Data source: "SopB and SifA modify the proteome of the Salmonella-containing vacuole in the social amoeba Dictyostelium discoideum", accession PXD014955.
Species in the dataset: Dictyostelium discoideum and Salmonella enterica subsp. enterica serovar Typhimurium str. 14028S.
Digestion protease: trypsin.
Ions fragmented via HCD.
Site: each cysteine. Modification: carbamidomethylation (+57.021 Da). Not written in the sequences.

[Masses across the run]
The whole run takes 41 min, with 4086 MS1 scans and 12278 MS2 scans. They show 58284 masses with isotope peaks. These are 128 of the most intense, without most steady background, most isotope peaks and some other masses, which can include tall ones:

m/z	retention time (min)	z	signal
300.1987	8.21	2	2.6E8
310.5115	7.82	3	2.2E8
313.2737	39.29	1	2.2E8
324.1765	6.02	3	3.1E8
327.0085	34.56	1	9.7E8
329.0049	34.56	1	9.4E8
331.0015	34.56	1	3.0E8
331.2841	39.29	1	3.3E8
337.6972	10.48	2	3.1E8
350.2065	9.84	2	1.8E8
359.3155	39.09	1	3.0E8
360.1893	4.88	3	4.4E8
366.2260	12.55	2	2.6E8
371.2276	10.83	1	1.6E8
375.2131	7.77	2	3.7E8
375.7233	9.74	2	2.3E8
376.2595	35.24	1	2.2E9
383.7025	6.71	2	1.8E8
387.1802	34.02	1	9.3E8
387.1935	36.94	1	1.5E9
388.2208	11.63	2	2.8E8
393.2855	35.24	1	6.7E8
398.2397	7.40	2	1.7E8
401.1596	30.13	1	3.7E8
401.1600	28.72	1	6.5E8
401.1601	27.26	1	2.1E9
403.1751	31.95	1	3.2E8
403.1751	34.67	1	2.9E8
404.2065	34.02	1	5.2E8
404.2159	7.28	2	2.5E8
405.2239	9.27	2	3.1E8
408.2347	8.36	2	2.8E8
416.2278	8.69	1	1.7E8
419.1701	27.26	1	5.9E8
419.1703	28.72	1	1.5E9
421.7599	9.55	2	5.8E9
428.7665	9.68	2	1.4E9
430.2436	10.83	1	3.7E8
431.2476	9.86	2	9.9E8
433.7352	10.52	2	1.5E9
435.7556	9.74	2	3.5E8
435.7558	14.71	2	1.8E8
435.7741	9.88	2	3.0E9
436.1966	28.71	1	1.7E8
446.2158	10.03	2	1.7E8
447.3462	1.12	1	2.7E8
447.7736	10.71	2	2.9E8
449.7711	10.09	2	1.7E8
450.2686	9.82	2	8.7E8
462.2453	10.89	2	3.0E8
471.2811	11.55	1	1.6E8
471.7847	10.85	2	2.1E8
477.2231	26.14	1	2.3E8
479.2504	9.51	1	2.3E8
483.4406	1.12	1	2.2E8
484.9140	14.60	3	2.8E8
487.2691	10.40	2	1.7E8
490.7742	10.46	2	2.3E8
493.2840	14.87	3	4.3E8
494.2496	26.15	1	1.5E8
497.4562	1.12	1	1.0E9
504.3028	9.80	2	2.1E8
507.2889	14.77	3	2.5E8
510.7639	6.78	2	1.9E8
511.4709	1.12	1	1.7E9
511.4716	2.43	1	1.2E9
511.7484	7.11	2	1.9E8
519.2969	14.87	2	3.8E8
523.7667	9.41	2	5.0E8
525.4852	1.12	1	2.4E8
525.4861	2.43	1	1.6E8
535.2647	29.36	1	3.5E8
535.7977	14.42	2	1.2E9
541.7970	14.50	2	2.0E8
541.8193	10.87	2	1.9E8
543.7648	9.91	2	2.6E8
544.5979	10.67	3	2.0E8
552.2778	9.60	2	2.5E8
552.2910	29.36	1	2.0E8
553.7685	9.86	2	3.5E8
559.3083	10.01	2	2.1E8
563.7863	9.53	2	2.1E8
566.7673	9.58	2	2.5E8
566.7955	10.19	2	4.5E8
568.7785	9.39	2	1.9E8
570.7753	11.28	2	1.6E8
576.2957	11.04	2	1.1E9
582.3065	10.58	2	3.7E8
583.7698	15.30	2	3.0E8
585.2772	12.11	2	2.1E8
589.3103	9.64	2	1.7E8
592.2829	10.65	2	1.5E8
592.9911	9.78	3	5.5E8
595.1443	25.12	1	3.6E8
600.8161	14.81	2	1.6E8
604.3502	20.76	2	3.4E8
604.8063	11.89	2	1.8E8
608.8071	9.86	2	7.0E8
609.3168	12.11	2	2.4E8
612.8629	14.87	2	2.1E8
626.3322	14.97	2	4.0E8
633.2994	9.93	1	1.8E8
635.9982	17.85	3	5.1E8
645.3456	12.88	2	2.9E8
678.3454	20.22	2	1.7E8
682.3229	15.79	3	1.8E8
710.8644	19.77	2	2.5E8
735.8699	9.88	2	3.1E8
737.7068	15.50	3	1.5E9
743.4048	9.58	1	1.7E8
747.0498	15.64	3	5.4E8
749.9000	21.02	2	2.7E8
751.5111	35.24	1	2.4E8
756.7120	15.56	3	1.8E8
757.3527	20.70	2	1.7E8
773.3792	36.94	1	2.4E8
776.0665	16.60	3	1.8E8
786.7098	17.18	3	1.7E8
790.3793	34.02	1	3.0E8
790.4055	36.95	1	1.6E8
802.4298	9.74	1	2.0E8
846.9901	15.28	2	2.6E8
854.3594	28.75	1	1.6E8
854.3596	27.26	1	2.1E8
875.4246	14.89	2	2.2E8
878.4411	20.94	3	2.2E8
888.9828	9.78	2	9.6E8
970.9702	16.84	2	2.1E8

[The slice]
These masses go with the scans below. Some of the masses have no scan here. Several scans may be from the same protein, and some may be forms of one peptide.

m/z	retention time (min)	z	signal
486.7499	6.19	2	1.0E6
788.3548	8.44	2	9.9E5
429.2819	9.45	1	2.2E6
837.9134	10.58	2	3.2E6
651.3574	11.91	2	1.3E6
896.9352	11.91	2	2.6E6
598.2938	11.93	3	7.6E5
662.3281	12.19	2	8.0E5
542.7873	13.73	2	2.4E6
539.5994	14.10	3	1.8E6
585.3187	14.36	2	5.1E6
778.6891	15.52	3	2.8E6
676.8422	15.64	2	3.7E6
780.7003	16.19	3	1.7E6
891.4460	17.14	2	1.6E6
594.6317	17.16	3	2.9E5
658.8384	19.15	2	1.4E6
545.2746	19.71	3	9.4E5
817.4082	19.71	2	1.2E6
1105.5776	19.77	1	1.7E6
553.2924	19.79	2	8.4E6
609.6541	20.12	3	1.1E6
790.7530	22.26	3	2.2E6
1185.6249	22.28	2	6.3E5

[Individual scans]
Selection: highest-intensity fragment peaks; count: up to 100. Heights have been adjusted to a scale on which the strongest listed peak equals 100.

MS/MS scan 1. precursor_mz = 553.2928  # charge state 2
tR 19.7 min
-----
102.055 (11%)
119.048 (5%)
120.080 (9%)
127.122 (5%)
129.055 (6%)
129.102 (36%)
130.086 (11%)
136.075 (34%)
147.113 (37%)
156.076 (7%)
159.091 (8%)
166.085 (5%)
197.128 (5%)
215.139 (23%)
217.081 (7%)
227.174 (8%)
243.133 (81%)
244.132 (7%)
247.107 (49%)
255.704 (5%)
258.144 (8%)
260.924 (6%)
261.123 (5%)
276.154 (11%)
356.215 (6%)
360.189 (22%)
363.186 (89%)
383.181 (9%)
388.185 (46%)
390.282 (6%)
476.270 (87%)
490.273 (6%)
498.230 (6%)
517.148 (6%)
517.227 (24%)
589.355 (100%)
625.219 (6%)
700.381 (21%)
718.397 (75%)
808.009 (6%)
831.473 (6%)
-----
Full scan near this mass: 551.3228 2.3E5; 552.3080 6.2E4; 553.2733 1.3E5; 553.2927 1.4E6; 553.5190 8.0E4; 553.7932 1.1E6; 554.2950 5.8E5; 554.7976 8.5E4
What each peak is:
102.055 → Imm-E
129.102 → y1-H2O
130.086 → y1-NH3
136.075 → Imm-Y
147.113 → y1
215.139 → int. LE-CO
217.081 → int. SE
227.174 → int. IL
243.133 → int. LE
247.107 → a2
258.144 → y2-H2O
276.154 → y2
356.215 → int. LEI
360.189 → a3
363.186 → y3
388.185 → b3
476.270 → y4
517.227 → b4
589.355 → y5
700.381 → y6-H2O
718.397 → y6
831.473 → y7
Sequences that fit:
1. (-17.03)-QYLEILSEK (secure)
Source protein: Elongation factor Ts, mitochondrial (tsfm, Q54LV3)

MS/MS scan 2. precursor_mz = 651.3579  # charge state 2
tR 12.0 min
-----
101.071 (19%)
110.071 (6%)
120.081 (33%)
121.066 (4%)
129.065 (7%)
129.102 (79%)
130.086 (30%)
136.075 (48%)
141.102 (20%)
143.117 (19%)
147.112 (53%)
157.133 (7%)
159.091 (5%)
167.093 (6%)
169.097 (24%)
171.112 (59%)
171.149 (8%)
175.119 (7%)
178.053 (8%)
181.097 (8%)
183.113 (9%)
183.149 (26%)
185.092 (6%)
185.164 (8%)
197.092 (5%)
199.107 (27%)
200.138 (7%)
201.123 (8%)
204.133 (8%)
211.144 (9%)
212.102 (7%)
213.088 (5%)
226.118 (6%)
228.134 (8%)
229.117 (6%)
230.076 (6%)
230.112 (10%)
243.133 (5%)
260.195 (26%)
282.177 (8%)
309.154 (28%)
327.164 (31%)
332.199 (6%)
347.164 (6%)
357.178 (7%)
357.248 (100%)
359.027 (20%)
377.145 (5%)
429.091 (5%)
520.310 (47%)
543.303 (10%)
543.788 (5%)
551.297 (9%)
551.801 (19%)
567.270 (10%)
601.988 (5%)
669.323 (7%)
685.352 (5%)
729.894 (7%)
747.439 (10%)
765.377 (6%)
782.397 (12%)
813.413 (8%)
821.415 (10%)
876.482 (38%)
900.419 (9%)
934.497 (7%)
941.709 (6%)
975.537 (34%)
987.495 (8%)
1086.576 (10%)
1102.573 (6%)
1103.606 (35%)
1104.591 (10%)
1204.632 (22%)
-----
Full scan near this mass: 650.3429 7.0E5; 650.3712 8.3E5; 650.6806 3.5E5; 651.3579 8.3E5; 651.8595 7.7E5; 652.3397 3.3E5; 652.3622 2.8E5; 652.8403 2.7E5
What each peak is:
101.071 → Imm-Q
129.102 → y1-H2O
130.086 → y1-NH3
136.075 → Imm-Y
147.112 → y1
171.112 → a2
181.097 → b2-H2O
183.149 → int. PI-CO
199.107 → b2
200.138 → int. QV-CO
201.123 → int. VE-CO
211.144 → int. PI
212.102 → int. TQ-H2O
228.134 → int. QV
229.117 → int. VE
230.112 → int. TQ
260.195 → y2
309.154 → b3-H2O
327.164 → b3
357.178 → int. QVE
357.248 → y3
520.310 → y4
543.303 → y9-H2O++
543.788 → y9-NH3++
669.323 → b6
747.439 → y6
765.377 → b7-NH3
782.397 → b7
876.482 → y7
975.537 → y8
1086.576 → y9-NH3
1103.606 → y9
Sequences that fit:
1. PTQVENIYPIK (secure)
Source protein: Elongation factor Ts, mitochondrial (tsfm, Q54LV3)

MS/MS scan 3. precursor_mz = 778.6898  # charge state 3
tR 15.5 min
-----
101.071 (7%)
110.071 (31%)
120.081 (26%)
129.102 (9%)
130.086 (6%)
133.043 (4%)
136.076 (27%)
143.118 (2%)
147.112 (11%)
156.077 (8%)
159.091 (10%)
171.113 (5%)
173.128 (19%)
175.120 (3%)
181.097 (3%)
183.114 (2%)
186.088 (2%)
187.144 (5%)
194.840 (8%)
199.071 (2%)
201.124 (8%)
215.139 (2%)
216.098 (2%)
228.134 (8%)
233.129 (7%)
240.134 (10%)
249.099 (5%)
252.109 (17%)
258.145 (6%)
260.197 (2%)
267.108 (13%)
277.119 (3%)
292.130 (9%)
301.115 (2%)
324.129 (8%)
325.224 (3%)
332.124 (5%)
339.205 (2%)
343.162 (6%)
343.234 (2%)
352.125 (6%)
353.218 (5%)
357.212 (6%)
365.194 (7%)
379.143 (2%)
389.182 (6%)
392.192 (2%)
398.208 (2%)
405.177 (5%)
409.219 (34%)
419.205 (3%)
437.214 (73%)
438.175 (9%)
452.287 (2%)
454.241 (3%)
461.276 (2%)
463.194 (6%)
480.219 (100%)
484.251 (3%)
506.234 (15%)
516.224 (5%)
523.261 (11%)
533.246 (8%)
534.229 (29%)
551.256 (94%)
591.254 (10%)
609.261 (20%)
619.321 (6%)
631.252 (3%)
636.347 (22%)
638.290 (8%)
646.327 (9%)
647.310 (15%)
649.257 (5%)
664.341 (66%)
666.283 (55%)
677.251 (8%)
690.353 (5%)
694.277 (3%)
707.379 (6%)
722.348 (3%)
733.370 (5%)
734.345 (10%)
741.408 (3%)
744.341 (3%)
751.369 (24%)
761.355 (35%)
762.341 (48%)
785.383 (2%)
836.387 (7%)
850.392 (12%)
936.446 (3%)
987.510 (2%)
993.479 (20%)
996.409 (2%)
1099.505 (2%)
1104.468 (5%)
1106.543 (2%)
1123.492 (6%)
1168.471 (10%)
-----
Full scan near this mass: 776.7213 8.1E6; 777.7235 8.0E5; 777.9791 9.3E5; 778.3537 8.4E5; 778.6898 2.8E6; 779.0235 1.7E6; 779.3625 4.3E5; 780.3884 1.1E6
What each peak is:
101.071 → Imm-Q
120.081 → Imm-F
129.102 → y1-H2O
130.086 → y1-NH3
133.043 → Imm-C(cam)
136.076 → Imm-Y
143.118 → a2
147.112 → y1
171.113 → b2
240.134 → b3-H2O
258.145 → b3
260.197 → y2
353.218 → b4-H2O
452.287 → b5-H2O
461.276 → y4
722.348 → y6
836.387 → y7
1104.468 → y10-CH4SO
1168.471 → y10
Sequences that fit:
1. LGSIVQFEYQGDCNNM(+15.99)NSLK selected as M+1 (probable)
Source protein: Elongation factor Ts, mitochondrial (tsfm, Q54LV3)

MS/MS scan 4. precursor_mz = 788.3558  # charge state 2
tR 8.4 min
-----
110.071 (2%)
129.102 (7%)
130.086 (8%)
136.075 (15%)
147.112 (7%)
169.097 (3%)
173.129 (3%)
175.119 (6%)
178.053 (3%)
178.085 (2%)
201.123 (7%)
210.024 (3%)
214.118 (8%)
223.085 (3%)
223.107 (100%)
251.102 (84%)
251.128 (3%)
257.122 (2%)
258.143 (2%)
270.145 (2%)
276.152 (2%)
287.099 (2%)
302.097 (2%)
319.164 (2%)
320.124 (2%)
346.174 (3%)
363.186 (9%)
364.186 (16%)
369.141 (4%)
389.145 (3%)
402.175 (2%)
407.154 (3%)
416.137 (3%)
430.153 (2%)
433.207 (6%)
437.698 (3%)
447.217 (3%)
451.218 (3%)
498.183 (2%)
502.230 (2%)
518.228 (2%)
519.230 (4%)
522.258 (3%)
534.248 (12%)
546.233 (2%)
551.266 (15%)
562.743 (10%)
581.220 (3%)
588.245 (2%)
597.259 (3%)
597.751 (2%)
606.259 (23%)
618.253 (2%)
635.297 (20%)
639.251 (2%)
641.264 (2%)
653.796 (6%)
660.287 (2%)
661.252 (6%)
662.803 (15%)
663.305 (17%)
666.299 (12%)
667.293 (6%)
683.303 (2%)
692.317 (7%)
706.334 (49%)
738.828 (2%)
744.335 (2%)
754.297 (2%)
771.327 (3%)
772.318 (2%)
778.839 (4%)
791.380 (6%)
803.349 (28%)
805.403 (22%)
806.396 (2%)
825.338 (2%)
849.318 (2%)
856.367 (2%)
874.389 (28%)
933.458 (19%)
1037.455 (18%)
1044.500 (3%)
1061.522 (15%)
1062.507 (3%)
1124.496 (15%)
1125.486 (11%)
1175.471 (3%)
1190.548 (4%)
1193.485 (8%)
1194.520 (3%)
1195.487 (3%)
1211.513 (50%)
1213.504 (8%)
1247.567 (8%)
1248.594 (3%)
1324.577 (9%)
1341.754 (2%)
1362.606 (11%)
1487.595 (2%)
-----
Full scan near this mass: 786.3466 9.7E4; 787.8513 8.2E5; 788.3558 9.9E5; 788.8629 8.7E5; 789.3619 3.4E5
What each peak is:
110.071 → Imm-H
129.102 → y1-H2O
130.086 → y1-NH3
136.075 → Imm-Y
147.112 → y1
173.129 → int. IS-CO
201.123 → int. IS
223.107 → a2
251.102 → b2
258.143 → y2-H2O
276.152 → y2
346.174 → b3-H2O
363.186 → y3
364.186 → b3
402.175 → y7++
433.207 → b4-H2O
437.698 → y8++
451.218 → b4
519.230 → y9++
551.266 → y5
562.743 → y10++
597.259 → y11-H2O++
597.751 → b11-H2O++
606.259 → y11++
641.264 → b12-H2O++
653.796 → y12-H2O++
662.803 → y12++
663.305 → y12++ 13C
666.299 → y6
683.303 → b6-H2O
744.335 → y13++
778.839 → precursor-H2O++
803.349 → y7
856.367 → y8-H2O
874.389 → y8
1037.455 → y9
1124.496 → y10
1211.513 → y11
Sequences that fit:
1. SYISSYAHDSTSEK selected as M+1 (secure)
Source protein: Elongation factor Ts, mitochondrial (tsfm, Q54LV3)

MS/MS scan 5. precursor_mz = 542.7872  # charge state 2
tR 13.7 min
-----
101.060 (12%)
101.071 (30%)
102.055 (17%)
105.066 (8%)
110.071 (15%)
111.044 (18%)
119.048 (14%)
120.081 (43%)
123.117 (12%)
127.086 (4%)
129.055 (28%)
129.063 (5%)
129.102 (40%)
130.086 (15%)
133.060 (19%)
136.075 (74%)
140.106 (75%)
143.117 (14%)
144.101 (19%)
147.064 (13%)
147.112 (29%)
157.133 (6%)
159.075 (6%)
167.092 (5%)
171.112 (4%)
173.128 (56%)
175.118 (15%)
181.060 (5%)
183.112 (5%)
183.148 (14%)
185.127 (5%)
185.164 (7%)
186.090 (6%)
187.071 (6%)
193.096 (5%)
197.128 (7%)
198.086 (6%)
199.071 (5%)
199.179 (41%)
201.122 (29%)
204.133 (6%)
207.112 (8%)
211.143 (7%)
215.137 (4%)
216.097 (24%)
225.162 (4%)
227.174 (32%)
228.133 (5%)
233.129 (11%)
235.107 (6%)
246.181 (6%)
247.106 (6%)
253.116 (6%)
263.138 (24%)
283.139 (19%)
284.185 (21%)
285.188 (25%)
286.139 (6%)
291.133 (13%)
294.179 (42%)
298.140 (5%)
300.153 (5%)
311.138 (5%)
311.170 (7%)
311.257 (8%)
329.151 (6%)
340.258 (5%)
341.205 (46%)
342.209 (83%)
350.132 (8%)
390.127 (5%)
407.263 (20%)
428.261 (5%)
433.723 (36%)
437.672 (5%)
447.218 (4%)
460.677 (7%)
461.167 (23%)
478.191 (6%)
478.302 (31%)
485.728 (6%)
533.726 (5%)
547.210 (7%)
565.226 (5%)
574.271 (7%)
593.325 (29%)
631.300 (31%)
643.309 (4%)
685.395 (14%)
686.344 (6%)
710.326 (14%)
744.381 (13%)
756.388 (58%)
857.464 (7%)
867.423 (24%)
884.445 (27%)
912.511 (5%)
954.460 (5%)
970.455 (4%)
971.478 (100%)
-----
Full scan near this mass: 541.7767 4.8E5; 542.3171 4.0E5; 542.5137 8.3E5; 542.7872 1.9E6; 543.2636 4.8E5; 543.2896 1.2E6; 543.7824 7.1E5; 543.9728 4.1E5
What each peak is:
101.071 → Imm-Q
120.081 → Imm-F
129.102 → y1-H2O
130.086 → y1-NH3
136.075 → Imm-Y
147.112 → y1
173.128 → a2
183.112 → b2-H2O
201.122 → b2
294.179 → y2
300.153 → int. DAL
311.170 → b3-H2O
350.132 → int. YDA
407.263 → y3
433.723 → y7-H2O++
447.218 → int. DALF
478.191 → int. QYDA
478.302 → y4
593.325 → y5
756.388 → y6
867.423 → y7-NH3
884.445 → y7
954.460 → y8-NH3
971.478 → y8
Sequences that fit:
1. ISQYDALFK (secure)
Source protein: Uncharacterized protein (DDB_G0270116, Q55CC8)

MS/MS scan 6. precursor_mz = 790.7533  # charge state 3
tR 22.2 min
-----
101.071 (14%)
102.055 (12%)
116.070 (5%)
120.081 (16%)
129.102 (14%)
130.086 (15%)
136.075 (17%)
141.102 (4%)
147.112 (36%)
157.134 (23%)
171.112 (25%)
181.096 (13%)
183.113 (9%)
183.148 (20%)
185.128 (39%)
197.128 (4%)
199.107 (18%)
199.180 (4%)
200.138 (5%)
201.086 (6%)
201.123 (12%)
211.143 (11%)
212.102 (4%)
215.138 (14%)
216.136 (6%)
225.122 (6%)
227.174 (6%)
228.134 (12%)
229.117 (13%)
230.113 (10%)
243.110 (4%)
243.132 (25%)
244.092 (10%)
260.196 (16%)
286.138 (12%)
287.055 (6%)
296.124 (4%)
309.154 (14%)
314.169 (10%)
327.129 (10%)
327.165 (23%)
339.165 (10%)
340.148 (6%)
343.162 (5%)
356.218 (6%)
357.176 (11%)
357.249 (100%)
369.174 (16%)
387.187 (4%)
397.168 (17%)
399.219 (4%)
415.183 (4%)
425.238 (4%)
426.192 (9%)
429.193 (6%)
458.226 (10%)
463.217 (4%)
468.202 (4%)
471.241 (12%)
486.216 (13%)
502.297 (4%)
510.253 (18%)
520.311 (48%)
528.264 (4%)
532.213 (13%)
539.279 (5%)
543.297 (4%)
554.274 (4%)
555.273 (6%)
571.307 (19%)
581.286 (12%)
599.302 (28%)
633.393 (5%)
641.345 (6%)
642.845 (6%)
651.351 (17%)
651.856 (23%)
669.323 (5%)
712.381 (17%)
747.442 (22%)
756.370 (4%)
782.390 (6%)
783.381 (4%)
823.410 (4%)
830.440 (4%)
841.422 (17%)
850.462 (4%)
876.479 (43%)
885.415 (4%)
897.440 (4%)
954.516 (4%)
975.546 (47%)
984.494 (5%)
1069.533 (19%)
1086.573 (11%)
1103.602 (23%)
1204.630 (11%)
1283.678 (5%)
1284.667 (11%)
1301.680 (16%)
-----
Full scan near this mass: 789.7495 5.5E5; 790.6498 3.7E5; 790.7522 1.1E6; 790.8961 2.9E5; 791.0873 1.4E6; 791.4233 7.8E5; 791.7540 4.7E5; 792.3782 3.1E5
Compared with scan 2, the neutral mass is about 1068.54 Da heavier. Recurring here: that scan's y1, y2, y3, y4, y6, y7, y8 and y9.
What each peak is:
101.071 → Imm-Q
102.055 → Imm-E
129.102 → y1-H2O
130.086 → y1-NH3
136.075 → Imm-Y
147.112 → y1
157.134 → a2
171.112 → int. GI
181.096 → int. PT-H2O
183.148 → int. PI-CO
185.128 → b2
199.107 → int. PT
199.180 → int. IL-CO
200.138 → int. QV-CO
201.086 → int. AE
201.123 → int. LD-CO
211.143 → int. PI
212.102 → int. TQ-H2O
215.138 → int. LE-CO
225.122 → int. LE-H2O
227.174 → int. IL
228.134 → int. QV
229.117 → int. LD
230.113 → int. TQ
243.132 → int. LE
244.092 → int. EN
260.196 → y2
286.138 → int. N(+0.98)GI
309.154 → int. PTQ-H2O
314.169 → b3
327.165 → int. PTQ
339.165 → int. QVE-H2O
343.162 → int. VEN
356.218 → int. ILE
357.176 → int. QVE
357.249 → y3
399.219 → int. N(+0.98)GIL
415.183 → int. EN(+0.98)GI
429.193 → b4
468.202 → b5-H2O
471.241 → int. LELD
486.216 → b5
502.297 → y4-H2O
520.311 → y4
543.297 → y9-H2O++
555.273 → int. PTQVE
571.307 → a6
581.286 → b6-H2O
599.302 → b6
633.393 → y5
642.845 → y11-NH3++
651.351 → y11++
651.856 → y11++ 13C
712.381 → b7
747.442 → y6
823.410 → b8-H2O
841.422 → b8
876.479 → y7
954.516 → b9
975.546 → y8
1069.533 → b10
1086.573 → y9-NH3
1103.602 → y9
1283.678 → y11-H2O
1284.667 → y11-NH3
Sequences that fit:
1. LAEN(+0.98)GILELDPTQVENIYPIK (secure)
Source protein: Elongation factor Ts, mitochondrial (tsfm, Q54LV3)

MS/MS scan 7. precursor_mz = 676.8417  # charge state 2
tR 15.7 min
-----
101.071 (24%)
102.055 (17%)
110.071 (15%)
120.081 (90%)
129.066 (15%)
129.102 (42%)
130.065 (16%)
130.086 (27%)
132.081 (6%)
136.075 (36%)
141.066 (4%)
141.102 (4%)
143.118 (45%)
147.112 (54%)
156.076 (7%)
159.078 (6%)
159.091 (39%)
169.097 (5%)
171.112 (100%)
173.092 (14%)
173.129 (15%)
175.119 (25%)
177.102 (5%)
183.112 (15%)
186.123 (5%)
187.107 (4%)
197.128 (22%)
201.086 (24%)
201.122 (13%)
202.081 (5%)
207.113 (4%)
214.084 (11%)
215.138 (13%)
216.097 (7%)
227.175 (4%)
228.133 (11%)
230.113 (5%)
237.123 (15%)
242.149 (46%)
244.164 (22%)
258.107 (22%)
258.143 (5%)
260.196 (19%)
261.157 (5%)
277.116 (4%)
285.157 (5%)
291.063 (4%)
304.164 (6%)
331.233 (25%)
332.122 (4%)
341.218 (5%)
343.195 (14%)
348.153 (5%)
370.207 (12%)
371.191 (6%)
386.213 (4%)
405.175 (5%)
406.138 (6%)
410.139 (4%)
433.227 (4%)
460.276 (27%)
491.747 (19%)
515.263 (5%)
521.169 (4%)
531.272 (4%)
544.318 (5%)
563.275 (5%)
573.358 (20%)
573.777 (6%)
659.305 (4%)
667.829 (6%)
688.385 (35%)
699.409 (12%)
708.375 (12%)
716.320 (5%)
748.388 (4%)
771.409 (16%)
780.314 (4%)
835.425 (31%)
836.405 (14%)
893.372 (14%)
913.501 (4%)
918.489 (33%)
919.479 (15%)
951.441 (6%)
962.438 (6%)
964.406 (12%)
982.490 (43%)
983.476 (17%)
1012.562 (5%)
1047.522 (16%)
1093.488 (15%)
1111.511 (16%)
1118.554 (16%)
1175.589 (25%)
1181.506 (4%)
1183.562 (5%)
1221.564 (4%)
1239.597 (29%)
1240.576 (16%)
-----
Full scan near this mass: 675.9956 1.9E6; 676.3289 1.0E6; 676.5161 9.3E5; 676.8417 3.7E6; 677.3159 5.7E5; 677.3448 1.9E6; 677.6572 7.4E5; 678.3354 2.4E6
What each peak is:
101.071 → int. GA-CO
102.055 → Imm-E
120.081 → Imm-F
129.066 → int. GA
129.102 → y1-H2O
130.086 → y1-NH3
143.118 → a2
147.112 → y1
171.112 → b2
173.092 → int. AE-CO
201.086 → int. AE
242.149 → b3
258.107 → int. GAE
260.196 → y2
277.116 → int. EF
331.233 → y3
343.195 → a4
348.153 → int. AEF
371.191 → b4
405.175 → int. GAEF
410.139 → int. FM(+15.99)D
460.276 → y4
491.747 → y8++
573.358 → y5
667.829 → precursor-H2O++
688.385 → y6
716.320 → b7-CH4SO
780.314 → b7
835.425 → y7
918.489 → y8-CH4SO
982.490 → y8
1093.488 → b10
1175.589 → y11-CH4SO
1239.597 → y11
Sequences that fit:
1. IGAEFM(+15.99)DIEALK (secure)
Source protein: Large ribosomal subunit protein uL1 (rpl10a, Q86L05)

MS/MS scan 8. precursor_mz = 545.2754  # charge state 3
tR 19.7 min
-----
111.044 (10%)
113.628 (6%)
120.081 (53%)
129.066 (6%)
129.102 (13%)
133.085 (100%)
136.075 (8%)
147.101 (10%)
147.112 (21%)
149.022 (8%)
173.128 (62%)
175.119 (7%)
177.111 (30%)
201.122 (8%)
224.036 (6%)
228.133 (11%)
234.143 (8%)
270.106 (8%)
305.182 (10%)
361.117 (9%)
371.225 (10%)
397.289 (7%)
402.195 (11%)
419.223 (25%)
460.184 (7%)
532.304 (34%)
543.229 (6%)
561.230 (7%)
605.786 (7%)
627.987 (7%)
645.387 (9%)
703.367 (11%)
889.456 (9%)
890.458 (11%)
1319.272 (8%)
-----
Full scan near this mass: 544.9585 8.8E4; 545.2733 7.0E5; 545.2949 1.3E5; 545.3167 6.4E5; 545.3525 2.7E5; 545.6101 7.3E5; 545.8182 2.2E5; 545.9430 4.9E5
What each peak is:
129.102 → y1-H2O
147.112 → y1
173.128 → a2
201.122 → b2
234.143 → y2
305.182 → y3
361.117 → int. AEC
402.195 → y4-NH3
419.223 → y4
460.184 → int. VAEC
532.304 → y5
561.230 → b5
645.387 → y6
889.456 → y8
Sequences that fit:
1. TVAECLADELINASK (secure)
Source protein: Small ribosomal subunit protein uS7 (rps5, Q54MA6)

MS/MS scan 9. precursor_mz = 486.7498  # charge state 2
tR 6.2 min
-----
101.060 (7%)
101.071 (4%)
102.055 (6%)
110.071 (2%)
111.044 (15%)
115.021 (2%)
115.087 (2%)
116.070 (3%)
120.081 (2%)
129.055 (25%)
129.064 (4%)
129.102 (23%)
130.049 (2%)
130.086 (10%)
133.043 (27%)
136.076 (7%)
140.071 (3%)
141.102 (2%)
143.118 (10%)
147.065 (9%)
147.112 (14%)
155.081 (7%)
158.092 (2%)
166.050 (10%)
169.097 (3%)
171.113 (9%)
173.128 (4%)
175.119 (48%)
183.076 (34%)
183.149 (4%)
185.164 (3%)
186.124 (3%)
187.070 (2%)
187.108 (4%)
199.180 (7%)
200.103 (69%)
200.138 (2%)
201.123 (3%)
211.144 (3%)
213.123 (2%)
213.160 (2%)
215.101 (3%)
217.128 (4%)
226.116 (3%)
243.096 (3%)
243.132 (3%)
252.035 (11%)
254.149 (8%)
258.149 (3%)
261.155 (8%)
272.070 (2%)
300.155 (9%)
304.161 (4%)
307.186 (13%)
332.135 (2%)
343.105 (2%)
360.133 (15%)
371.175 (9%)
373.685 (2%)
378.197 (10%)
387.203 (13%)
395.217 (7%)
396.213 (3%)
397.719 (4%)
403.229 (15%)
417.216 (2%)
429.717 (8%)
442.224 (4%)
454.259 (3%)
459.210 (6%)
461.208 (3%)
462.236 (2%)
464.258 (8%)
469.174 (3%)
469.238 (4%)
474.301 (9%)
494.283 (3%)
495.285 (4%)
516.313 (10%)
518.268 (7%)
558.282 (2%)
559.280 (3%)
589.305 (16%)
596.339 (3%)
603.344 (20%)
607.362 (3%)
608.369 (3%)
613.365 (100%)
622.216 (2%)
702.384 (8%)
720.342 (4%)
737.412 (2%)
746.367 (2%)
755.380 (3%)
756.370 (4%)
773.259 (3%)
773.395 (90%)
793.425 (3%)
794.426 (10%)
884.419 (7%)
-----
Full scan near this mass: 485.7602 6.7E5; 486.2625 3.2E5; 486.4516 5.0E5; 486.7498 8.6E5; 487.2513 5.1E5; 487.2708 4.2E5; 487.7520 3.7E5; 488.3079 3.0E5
What each peak is:
101.071 → Imm-Q
102.055 → Imm-E
133.043 → Imm-C(cam)
158.092 → y1-NH3
175.119 → y1
183.076 → b2-NH3
183.149 → int. PI-CO
185.164 → int. IV-CO
200.103 → b2
211.144 → int. PI
213.160 → int. IV
304.161 → y2
307.186 → y5++
332.135 → a3
343.105 → b3-NH3
360.133 → b3
371.175 → int. CPI
378.197 → y6-H2O++
387.203 → y6++
403.229 → y3
442.224 → y7-H2O++
516.313 → y4
596.339 → y5-NH3
613.365 → y5
755.380 → y6-H2O
756.370 → y6-NH3
773.395 → y6
Sequences that fit:
1. AQCPIVER (secure)
Source protein: Small ribosomal subunit protein uS7 (rps5, Q54MA6)

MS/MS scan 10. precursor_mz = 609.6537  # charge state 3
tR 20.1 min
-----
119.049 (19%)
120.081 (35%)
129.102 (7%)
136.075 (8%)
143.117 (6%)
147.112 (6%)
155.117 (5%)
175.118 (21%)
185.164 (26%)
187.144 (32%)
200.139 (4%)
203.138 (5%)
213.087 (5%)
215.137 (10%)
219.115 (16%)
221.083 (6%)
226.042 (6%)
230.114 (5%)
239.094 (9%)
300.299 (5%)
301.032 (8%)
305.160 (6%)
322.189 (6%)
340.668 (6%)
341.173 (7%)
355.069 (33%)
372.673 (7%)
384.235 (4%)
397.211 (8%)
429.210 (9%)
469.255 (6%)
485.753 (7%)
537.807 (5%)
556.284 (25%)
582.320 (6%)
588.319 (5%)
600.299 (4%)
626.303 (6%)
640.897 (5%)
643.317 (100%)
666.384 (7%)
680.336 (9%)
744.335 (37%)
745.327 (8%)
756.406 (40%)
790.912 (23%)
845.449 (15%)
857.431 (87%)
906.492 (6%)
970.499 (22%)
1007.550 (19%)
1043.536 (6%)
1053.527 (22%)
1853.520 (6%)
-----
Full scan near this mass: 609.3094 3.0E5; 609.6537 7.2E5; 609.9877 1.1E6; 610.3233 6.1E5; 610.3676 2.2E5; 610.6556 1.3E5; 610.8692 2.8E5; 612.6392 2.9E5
What each peak is:
120.081 → Imm-F
175.118 → y1
187.144 → int. LT-CO
213.087 → int. PD
215.137 → int. LT
219.115 → a2
305.160 → y2-NH3
322.189 → y2
372.673 → b6++
429.210 → b7++
469.255 → y3
485.753 → b8++
556.284 → y4
588.319 → precursor-CH4SO+++
626.303 → y5-NH3
643.317 → y5
680.336 → b6-CH4SO
744.335 → b6
756.406 → y6
790.912 → y13++
857.431 → b7
970.499 → b8
1007.550 → b9-CH4SO
1053.527 → b9-H2O
Sequences that fit:
1. M(+15.99)VERPDLLTISSFFR (secure)
Source protein: Uncharacterized protein (DDB_G0276167, Q551Y3)

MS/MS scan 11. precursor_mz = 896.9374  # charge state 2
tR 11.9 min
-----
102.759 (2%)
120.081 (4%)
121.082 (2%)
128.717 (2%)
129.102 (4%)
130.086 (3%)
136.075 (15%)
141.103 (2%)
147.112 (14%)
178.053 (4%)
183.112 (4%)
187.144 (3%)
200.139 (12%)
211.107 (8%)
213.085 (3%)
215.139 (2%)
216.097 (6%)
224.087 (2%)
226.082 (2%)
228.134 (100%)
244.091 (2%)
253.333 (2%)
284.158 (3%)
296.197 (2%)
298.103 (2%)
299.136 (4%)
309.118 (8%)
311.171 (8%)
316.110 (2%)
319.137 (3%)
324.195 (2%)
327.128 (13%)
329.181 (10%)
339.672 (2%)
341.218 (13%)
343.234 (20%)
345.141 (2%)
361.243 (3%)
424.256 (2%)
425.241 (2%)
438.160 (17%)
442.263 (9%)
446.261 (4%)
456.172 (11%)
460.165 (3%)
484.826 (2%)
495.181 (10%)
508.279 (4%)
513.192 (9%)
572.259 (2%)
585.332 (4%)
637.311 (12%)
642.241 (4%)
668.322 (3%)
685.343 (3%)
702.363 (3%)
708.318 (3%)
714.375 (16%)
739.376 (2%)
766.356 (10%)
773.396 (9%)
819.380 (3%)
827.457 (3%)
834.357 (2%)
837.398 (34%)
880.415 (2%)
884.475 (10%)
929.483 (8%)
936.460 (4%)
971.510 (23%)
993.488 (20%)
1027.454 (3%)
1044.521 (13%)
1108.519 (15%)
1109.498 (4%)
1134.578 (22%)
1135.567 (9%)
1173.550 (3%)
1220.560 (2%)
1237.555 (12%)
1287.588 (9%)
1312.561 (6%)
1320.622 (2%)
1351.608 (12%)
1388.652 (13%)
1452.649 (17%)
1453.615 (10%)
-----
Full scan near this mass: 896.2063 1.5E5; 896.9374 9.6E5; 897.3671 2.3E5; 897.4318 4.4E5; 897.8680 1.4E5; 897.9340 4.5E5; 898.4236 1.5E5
What each peak is:
129.102 → y1-H2O
130.086 → y1-NH3
147.112 → y1
187.144 → int. IT-CO
200.139 → a2
211.107 → b2-NH3
215.139 → int. IT
216.097 → int. TN
226.082 → int. NE-H2O
228.134 → b2
244.091 → int. NE
311.171 → int. NIT-H2O
324.195 → b3-NH3
327.128 → int. TNE-H2O
329.181 → int. NIT
341.218 → b3
343.234 → y3-H2O
345.141 → int. TNE
361.243 → y3
424.256 → b4-H2O
425.241 → b4-NH3
442.263 → b4
460.165 → int. TNED
508.279 → y4
637.311 → y5
668.322 → b6-NH3
685.343 → b6
702.363 → y6-CH4SO
766.356 → y6
773.396 → y7-CH4SO
819.380 → y7-H2O
837.398 → y7
936.460 → y8
993.488 → y9
1044.521 → y10-CH4SO
1108.519 → y10
1237.555 → y11
1351.608 → y12
1388.652 → y13-CH4SO
1452.649 → y13
Sequences that fit:
1. INITNEDGVAEEM(+15.99)TIK (secure)
Source protein: Elongation factor Ts, mitochondrial (tsfm, Q54LV3)

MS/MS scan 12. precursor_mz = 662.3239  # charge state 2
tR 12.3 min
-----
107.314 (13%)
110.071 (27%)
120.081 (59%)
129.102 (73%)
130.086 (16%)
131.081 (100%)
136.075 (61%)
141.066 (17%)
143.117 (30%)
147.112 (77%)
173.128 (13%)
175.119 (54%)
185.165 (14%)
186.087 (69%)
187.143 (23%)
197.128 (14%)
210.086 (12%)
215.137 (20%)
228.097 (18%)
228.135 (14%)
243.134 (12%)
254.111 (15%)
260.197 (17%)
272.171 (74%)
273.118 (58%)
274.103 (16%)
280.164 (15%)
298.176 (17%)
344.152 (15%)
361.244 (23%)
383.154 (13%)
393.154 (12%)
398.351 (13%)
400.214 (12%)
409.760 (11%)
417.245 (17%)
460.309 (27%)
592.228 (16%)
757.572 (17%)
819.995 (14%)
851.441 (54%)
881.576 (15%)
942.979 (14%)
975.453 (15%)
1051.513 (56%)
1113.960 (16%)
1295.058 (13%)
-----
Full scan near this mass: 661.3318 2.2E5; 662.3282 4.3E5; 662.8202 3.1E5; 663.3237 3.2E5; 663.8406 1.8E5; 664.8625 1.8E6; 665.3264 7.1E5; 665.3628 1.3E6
What each peak is: none made
Sequences that fit: unknown

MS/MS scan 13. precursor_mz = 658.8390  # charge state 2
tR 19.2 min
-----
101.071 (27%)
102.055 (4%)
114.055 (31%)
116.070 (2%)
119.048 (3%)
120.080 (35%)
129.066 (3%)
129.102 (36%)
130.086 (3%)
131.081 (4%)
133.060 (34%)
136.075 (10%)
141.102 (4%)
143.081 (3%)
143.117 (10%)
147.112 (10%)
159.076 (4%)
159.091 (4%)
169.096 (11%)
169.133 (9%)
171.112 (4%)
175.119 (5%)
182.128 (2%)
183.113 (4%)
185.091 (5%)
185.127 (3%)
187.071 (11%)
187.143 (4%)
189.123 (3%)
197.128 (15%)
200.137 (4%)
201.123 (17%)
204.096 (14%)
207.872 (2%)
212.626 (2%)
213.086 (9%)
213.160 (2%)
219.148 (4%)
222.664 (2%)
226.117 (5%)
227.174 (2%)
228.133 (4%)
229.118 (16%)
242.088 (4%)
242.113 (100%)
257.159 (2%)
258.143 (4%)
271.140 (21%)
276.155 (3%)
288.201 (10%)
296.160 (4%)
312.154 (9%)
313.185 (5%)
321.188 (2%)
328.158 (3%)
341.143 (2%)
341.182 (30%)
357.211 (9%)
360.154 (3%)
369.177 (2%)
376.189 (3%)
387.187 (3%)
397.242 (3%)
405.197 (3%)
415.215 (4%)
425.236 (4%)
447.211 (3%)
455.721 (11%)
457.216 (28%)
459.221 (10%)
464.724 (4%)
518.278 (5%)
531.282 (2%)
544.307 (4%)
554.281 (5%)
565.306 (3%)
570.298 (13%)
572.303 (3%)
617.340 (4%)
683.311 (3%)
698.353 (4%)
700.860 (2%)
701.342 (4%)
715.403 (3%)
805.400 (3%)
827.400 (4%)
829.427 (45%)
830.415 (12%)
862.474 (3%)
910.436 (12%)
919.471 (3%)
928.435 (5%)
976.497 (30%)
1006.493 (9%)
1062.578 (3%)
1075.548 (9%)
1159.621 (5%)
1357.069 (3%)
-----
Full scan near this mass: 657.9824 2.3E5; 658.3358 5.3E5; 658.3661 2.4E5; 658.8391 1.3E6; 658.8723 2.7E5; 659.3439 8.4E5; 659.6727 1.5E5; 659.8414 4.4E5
What each peak is:
101.071 → Imm-Q
102.055 → Imm-E
114.055 → b1
120.080 → Imm-F
129.102 → y1-H2O
130.086 → y1-NH3
147.112 → y1
242.113 → b2
258.143 → y2-H2O
276.155 → y2
312.154 → int. PDV
313.185 → a3
341.182 → b3
360.154 → int. FPD
387.187 → y3-H2O
405.197 → y3
415.215 → y7++
425.236 → int. PDVI
459.221 → int. VFPD
518.278 → y4
554.281 → int. PDVIE
617.340 → y5
683.311 → b6-NH3
829.427 → y7
976.497 → y8
1075.548 → y9
Sequences that fit:
1. (+42.01)-AQVFPDVIEEK (secure)
Source protein: ABC transporter H family member 2 (abcH2, Q8T664)

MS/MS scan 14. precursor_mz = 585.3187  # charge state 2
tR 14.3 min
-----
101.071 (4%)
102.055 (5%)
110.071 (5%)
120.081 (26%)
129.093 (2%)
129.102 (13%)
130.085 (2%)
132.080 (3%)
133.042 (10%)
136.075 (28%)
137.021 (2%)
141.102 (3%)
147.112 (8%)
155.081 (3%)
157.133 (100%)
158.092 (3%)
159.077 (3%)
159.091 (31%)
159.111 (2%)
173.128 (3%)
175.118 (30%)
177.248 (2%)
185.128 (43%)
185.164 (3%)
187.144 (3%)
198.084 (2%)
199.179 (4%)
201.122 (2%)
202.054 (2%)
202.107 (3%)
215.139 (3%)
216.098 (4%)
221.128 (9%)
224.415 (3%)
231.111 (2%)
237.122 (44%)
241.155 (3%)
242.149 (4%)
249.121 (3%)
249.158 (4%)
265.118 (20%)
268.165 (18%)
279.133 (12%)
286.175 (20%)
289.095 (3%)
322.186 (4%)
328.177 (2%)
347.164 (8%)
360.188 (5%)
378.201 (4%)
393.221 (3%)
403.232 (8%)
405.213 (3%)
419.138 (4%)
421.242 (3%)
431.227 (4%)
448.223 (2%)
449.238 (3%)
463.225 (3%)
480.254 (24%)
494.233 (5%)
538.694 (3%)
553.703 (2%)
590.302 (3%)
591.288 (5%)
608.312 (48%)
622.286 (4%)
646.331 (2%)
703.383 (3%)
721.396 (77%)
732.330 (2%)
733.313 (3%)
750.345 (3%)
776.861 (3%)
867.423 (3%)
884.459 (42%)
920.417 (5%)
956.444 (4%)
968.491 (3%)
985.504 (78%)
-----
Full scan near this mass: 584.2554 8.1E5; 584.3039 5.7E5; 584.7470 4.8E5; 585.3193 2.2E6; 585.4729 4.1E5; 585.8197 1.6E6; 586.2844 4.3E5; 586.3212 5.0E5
What each peak is:
101.071 → Imm-Q
120.081 → Imm-F
136.075 → Imm-Y
157.133 → a2
158.092 → y1-NH3
159.077 → int. SA
175.118 → y1
185.128 → b2
187.144 → int. IT-CO
215.139 → int. IT
216.098 → int. QS
237.122 → int. TY-CO
242.149 → int. LQ
265.118 → int. TY
268.165 → b3-H2O
286.175 → b3
322.186 → y2
360.188 → int. ITY-H2O
378.201 → int. ITY
393.221 → y3
405.213 → int. YLQ
421.242 → a4
431.227 → b4-H2O
449.238 → b4
463.225 → y4-NH3
480.254 → y4
590.302 → y5-H2O
591.288 → y5-NH3
608.312 → y5
703.383 → y6-H2O
721.396 → y6
884.459 → y7
985.504 → y8
Sequences that fit:
1. AITYLQSAFR (secure)
Source protein: Probable replication factor C subunit 4 (rfc4, Q54MD4)

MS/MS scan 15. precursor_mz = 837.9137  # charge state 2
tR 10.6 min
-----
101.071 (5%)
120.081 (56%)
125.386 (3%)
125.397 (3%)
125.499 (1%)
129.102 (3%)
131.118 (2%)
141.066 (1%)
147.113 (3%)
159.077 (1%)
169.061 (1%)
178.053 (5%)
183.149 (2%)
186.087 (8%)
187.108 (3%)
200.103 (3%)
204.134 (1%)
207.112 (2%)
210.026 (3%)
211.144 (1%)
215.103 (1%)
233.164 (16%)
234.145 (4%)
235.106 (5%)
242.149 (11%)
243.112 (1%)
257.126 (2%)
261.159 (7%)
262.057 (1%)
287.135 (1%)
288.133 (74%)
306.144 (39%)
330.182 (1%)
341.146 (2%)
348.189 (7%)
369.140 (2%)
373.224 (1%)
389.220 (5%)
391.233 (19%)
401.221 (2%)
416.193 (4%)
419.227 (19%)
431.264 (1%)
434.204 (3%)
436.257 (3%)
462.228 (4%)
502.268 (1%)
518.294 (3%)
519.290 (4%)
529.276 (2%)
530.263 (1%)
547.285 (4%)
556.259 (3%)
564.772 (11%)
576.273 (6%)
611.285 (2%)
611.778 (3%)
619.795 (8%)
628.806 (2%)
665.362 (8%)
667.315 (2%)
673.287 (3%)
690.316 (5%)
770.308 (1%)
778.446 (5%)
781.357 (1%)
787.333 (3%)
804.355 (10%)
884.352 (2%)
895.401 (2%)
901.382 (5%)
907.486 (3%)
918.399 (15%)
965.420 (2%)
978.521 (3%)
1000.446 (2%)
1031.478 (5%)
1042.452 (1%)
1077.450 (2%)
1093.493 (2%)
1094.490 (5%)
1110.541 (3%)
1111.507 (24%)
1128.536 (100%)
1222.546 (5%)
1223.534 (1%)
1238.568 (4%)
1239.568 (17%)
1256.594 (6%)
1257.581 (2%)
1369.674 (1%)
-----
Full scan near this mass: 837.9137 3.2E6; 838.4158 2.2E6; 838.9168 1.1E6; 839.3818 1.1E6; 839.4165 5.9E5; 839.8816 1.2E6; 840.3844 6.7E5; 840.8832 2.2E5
What each peak is:
101.071 → Imm-Q
120.081 → Imm-F
129.102 → y1-H2O
141.066 → b2-H2O
147.113 → y1
159.077 → b2
183.149 → int. PL-CO
207.112 → int. SF-CO
211.144 → int. PL
233.164 → int. FI-CO
234.145 → y2
235.106 → int. SF
242.149 → int. IQ
261.159 → int. FI
288.133 → b3-H2O
306.144 → b3
348.189 → y3
389.220 → int. FIQ
391.233 → a4
401.221 → b4-H2O
419.227 → b4
462.228 → y4
519.290 → a5
529.276 → b5-H2O
530.263 → b5-NH3
547.285 → b5
556.259 → y10-NH3++
564.772 → y10++
576.273 → y5
619.795 → y11-H2O++
628.806 → y11++
667.315 → int. PLNNNN
673.287 → y6-NH3
690.316 → y6
787.333 → y7-NH3
804.355 → y7
901.382 → y8-NH3
918.399 → y8
1031.478 → y9
1110.541 → y10-H2O
1111.507 → y10-NH3
1128.536 → y10
1238.568 → y11-H2O
1239.568 → y11-NH3
1256.594 → y11
1369.674 → y12
Sequences that fit:
1. ASFIQPLNNNNNNSK (secure)
Source protein: Elongation factor Ts, mitochondrial (tsfm, Q54LV3)

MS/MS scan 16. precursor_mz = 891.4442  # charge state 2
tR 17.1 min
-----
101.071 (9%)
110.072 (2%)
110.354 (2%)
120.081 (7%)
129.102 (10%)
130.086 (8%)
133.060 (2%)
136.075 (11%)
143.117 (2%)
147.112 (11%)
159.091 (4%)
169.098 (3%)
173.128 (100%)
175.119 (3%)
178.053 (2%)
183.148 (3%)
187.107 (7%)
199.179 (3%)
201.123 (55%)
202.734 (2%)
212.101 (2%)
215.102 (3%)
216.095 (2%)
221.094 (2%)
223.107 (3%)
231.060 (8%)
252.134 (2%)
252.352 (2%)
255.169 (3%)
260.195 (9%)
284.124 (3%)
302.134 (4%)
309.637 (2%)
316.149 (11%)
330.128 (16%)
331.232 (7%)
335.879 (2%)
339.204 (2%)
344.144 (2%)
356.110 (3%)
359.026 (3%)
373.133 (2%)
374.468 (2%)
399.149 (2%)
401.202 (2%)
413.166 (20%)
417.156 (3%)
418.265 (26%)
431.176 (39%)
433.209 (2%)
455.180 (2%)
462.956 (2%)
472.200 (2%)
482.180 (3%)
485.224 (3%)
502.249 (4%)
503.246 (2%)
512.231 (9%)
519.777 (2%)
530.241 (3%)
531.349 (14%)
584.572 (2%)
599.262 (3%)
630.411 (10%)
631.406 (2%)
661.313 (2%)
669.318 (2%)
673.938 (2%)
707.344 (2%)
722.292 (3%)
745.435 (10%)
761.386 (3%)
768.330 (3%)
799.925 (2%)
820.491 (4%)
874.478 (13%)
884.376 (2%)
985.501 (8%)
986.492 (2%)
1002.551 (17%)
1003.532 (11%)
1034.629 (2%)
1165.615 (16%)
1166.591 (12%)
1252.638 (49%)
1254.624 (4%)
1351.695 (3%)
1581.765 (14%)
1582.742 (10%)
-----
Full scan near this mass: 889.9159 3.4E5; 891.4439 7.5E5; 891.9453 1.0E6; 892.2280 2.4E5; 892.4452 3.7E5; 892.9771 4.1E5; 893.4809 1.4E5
What each peak is:
101.071 → Imm-Q
129.102 → y1-H2O
130.086 → y1-NH3
136.075 → Imm-Y
147.112 → y1
169.098 → int. VS-H2O
173.128 → a2
187.107 → int. VS
201.123 → b2
215.102 → int. VD
231.060 → int. DD
260.195 → y2
284.124 → int. DVS-H2O
302.134 → int. DVS
316.149 → b3
330.128 → int. VDD
331.232 → y3
344.144 → int. EDV
373.133 → int. QED
413.166 → b4-H2O
418.265 → y4
431.176 → b4
472.200 → int. QEDV
502.249 → a5
512.231 → b5-H2O
530.241 → b5
531.349 → y5
599.262 → b6-H2O
630.411 → y6
745.435 → y7
874.478 → y8
985.501 → y9-NH3
1002.551 → y9
1165.615 → y10
1252.638 → y11
1351.695 → y12
1581.765 → y14
Sequences that fit:
1. TVDDVSYQEDVISALK (secure)
Source protein: Probable replication factor C subunit 4 (rfc4, Q54MD4)

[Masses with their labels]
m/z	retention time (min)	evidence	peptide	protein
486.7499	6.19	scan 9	AQCPIVER	rps5
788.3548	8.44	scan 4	SYISSYAHDSTSEK selected as M+1	tsfm
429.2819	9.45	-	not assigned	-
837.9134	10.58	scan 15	ASFIQPLNNNNNNSK	tsfm
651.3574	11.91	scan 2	PTQVENIYPIK	tsfm
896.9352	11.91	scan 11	INITNEDGVAEEM(+15.99)TIK	tsfm
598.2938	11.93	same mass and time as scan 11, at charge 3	INITNEDGVAEEM(+15.99)TIK	tsfm
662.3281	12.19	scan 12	not assigned	-
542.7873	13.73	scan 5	ISQYDALFK	Uncharacterized protein (Q55CC8)
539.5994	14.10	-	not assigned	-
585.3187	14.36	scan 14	AITYLQSAFR	rfc4
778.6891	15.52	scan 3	LGSIVQFEYQGDCNNM(+15.99)NSLK selected as M+1	tsfm
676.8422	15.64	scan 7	IGAEFM(+15.99)DIEALK	rpl10a
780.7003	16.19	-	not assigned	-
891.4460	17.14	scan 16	TVDDVSYQEDVISALK	rfc4
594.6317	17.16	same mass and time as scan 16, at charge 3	TVDDVSYQEDVISALK	rfc4
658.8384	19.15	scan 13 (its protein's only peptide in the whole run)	(+42.01)-AQVFPDVIEEK	abcH2 (rests on one peptide)
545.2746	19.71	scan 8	TVAECLADELINASK	rps5
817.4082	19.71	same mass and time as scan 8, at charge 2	TVAECLADELINASK	rps5
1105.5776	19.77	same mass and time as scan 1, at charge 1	(-17.03)-QYLEILSEK	tsfm
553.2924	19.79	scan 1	(-17.03)-QYLEILSEK	tsfm
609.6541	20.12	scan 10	M(+15.99)VERPDLLTISSFFR	Uncharacterized protein (Q551Y3)
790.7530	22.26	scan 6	LAEN(+0.98)GILELDPTQVENIYPIK	tsfm
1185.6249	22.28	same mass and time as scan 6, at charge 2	LAEN(+0.98)GILELDPTQVENIYPIK	tsfm

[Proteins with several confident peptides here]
- Scans 1, 2, 3, 4, 6, 11 and 15: 7 peptides of Elongation factor Ts, mitochondrial (tsfm, Q54LV3). These scans cover residues 154-190, 209-237, 243-262 and 324-332 of its 355 residues.
- Scans 8 and 9: 2 peptides of Small ribosomal subunit protein uS7 (rps5, Q54MA6). These scans cover residues 50-57 and 154-168 of its 190 residues.
- Scans 14 and 16: 2 peptides of Probable replication factor C subunit 4 (rfc4, Q54MD4). These scans cover residues 20-35 and 214-223 of its 347 residues.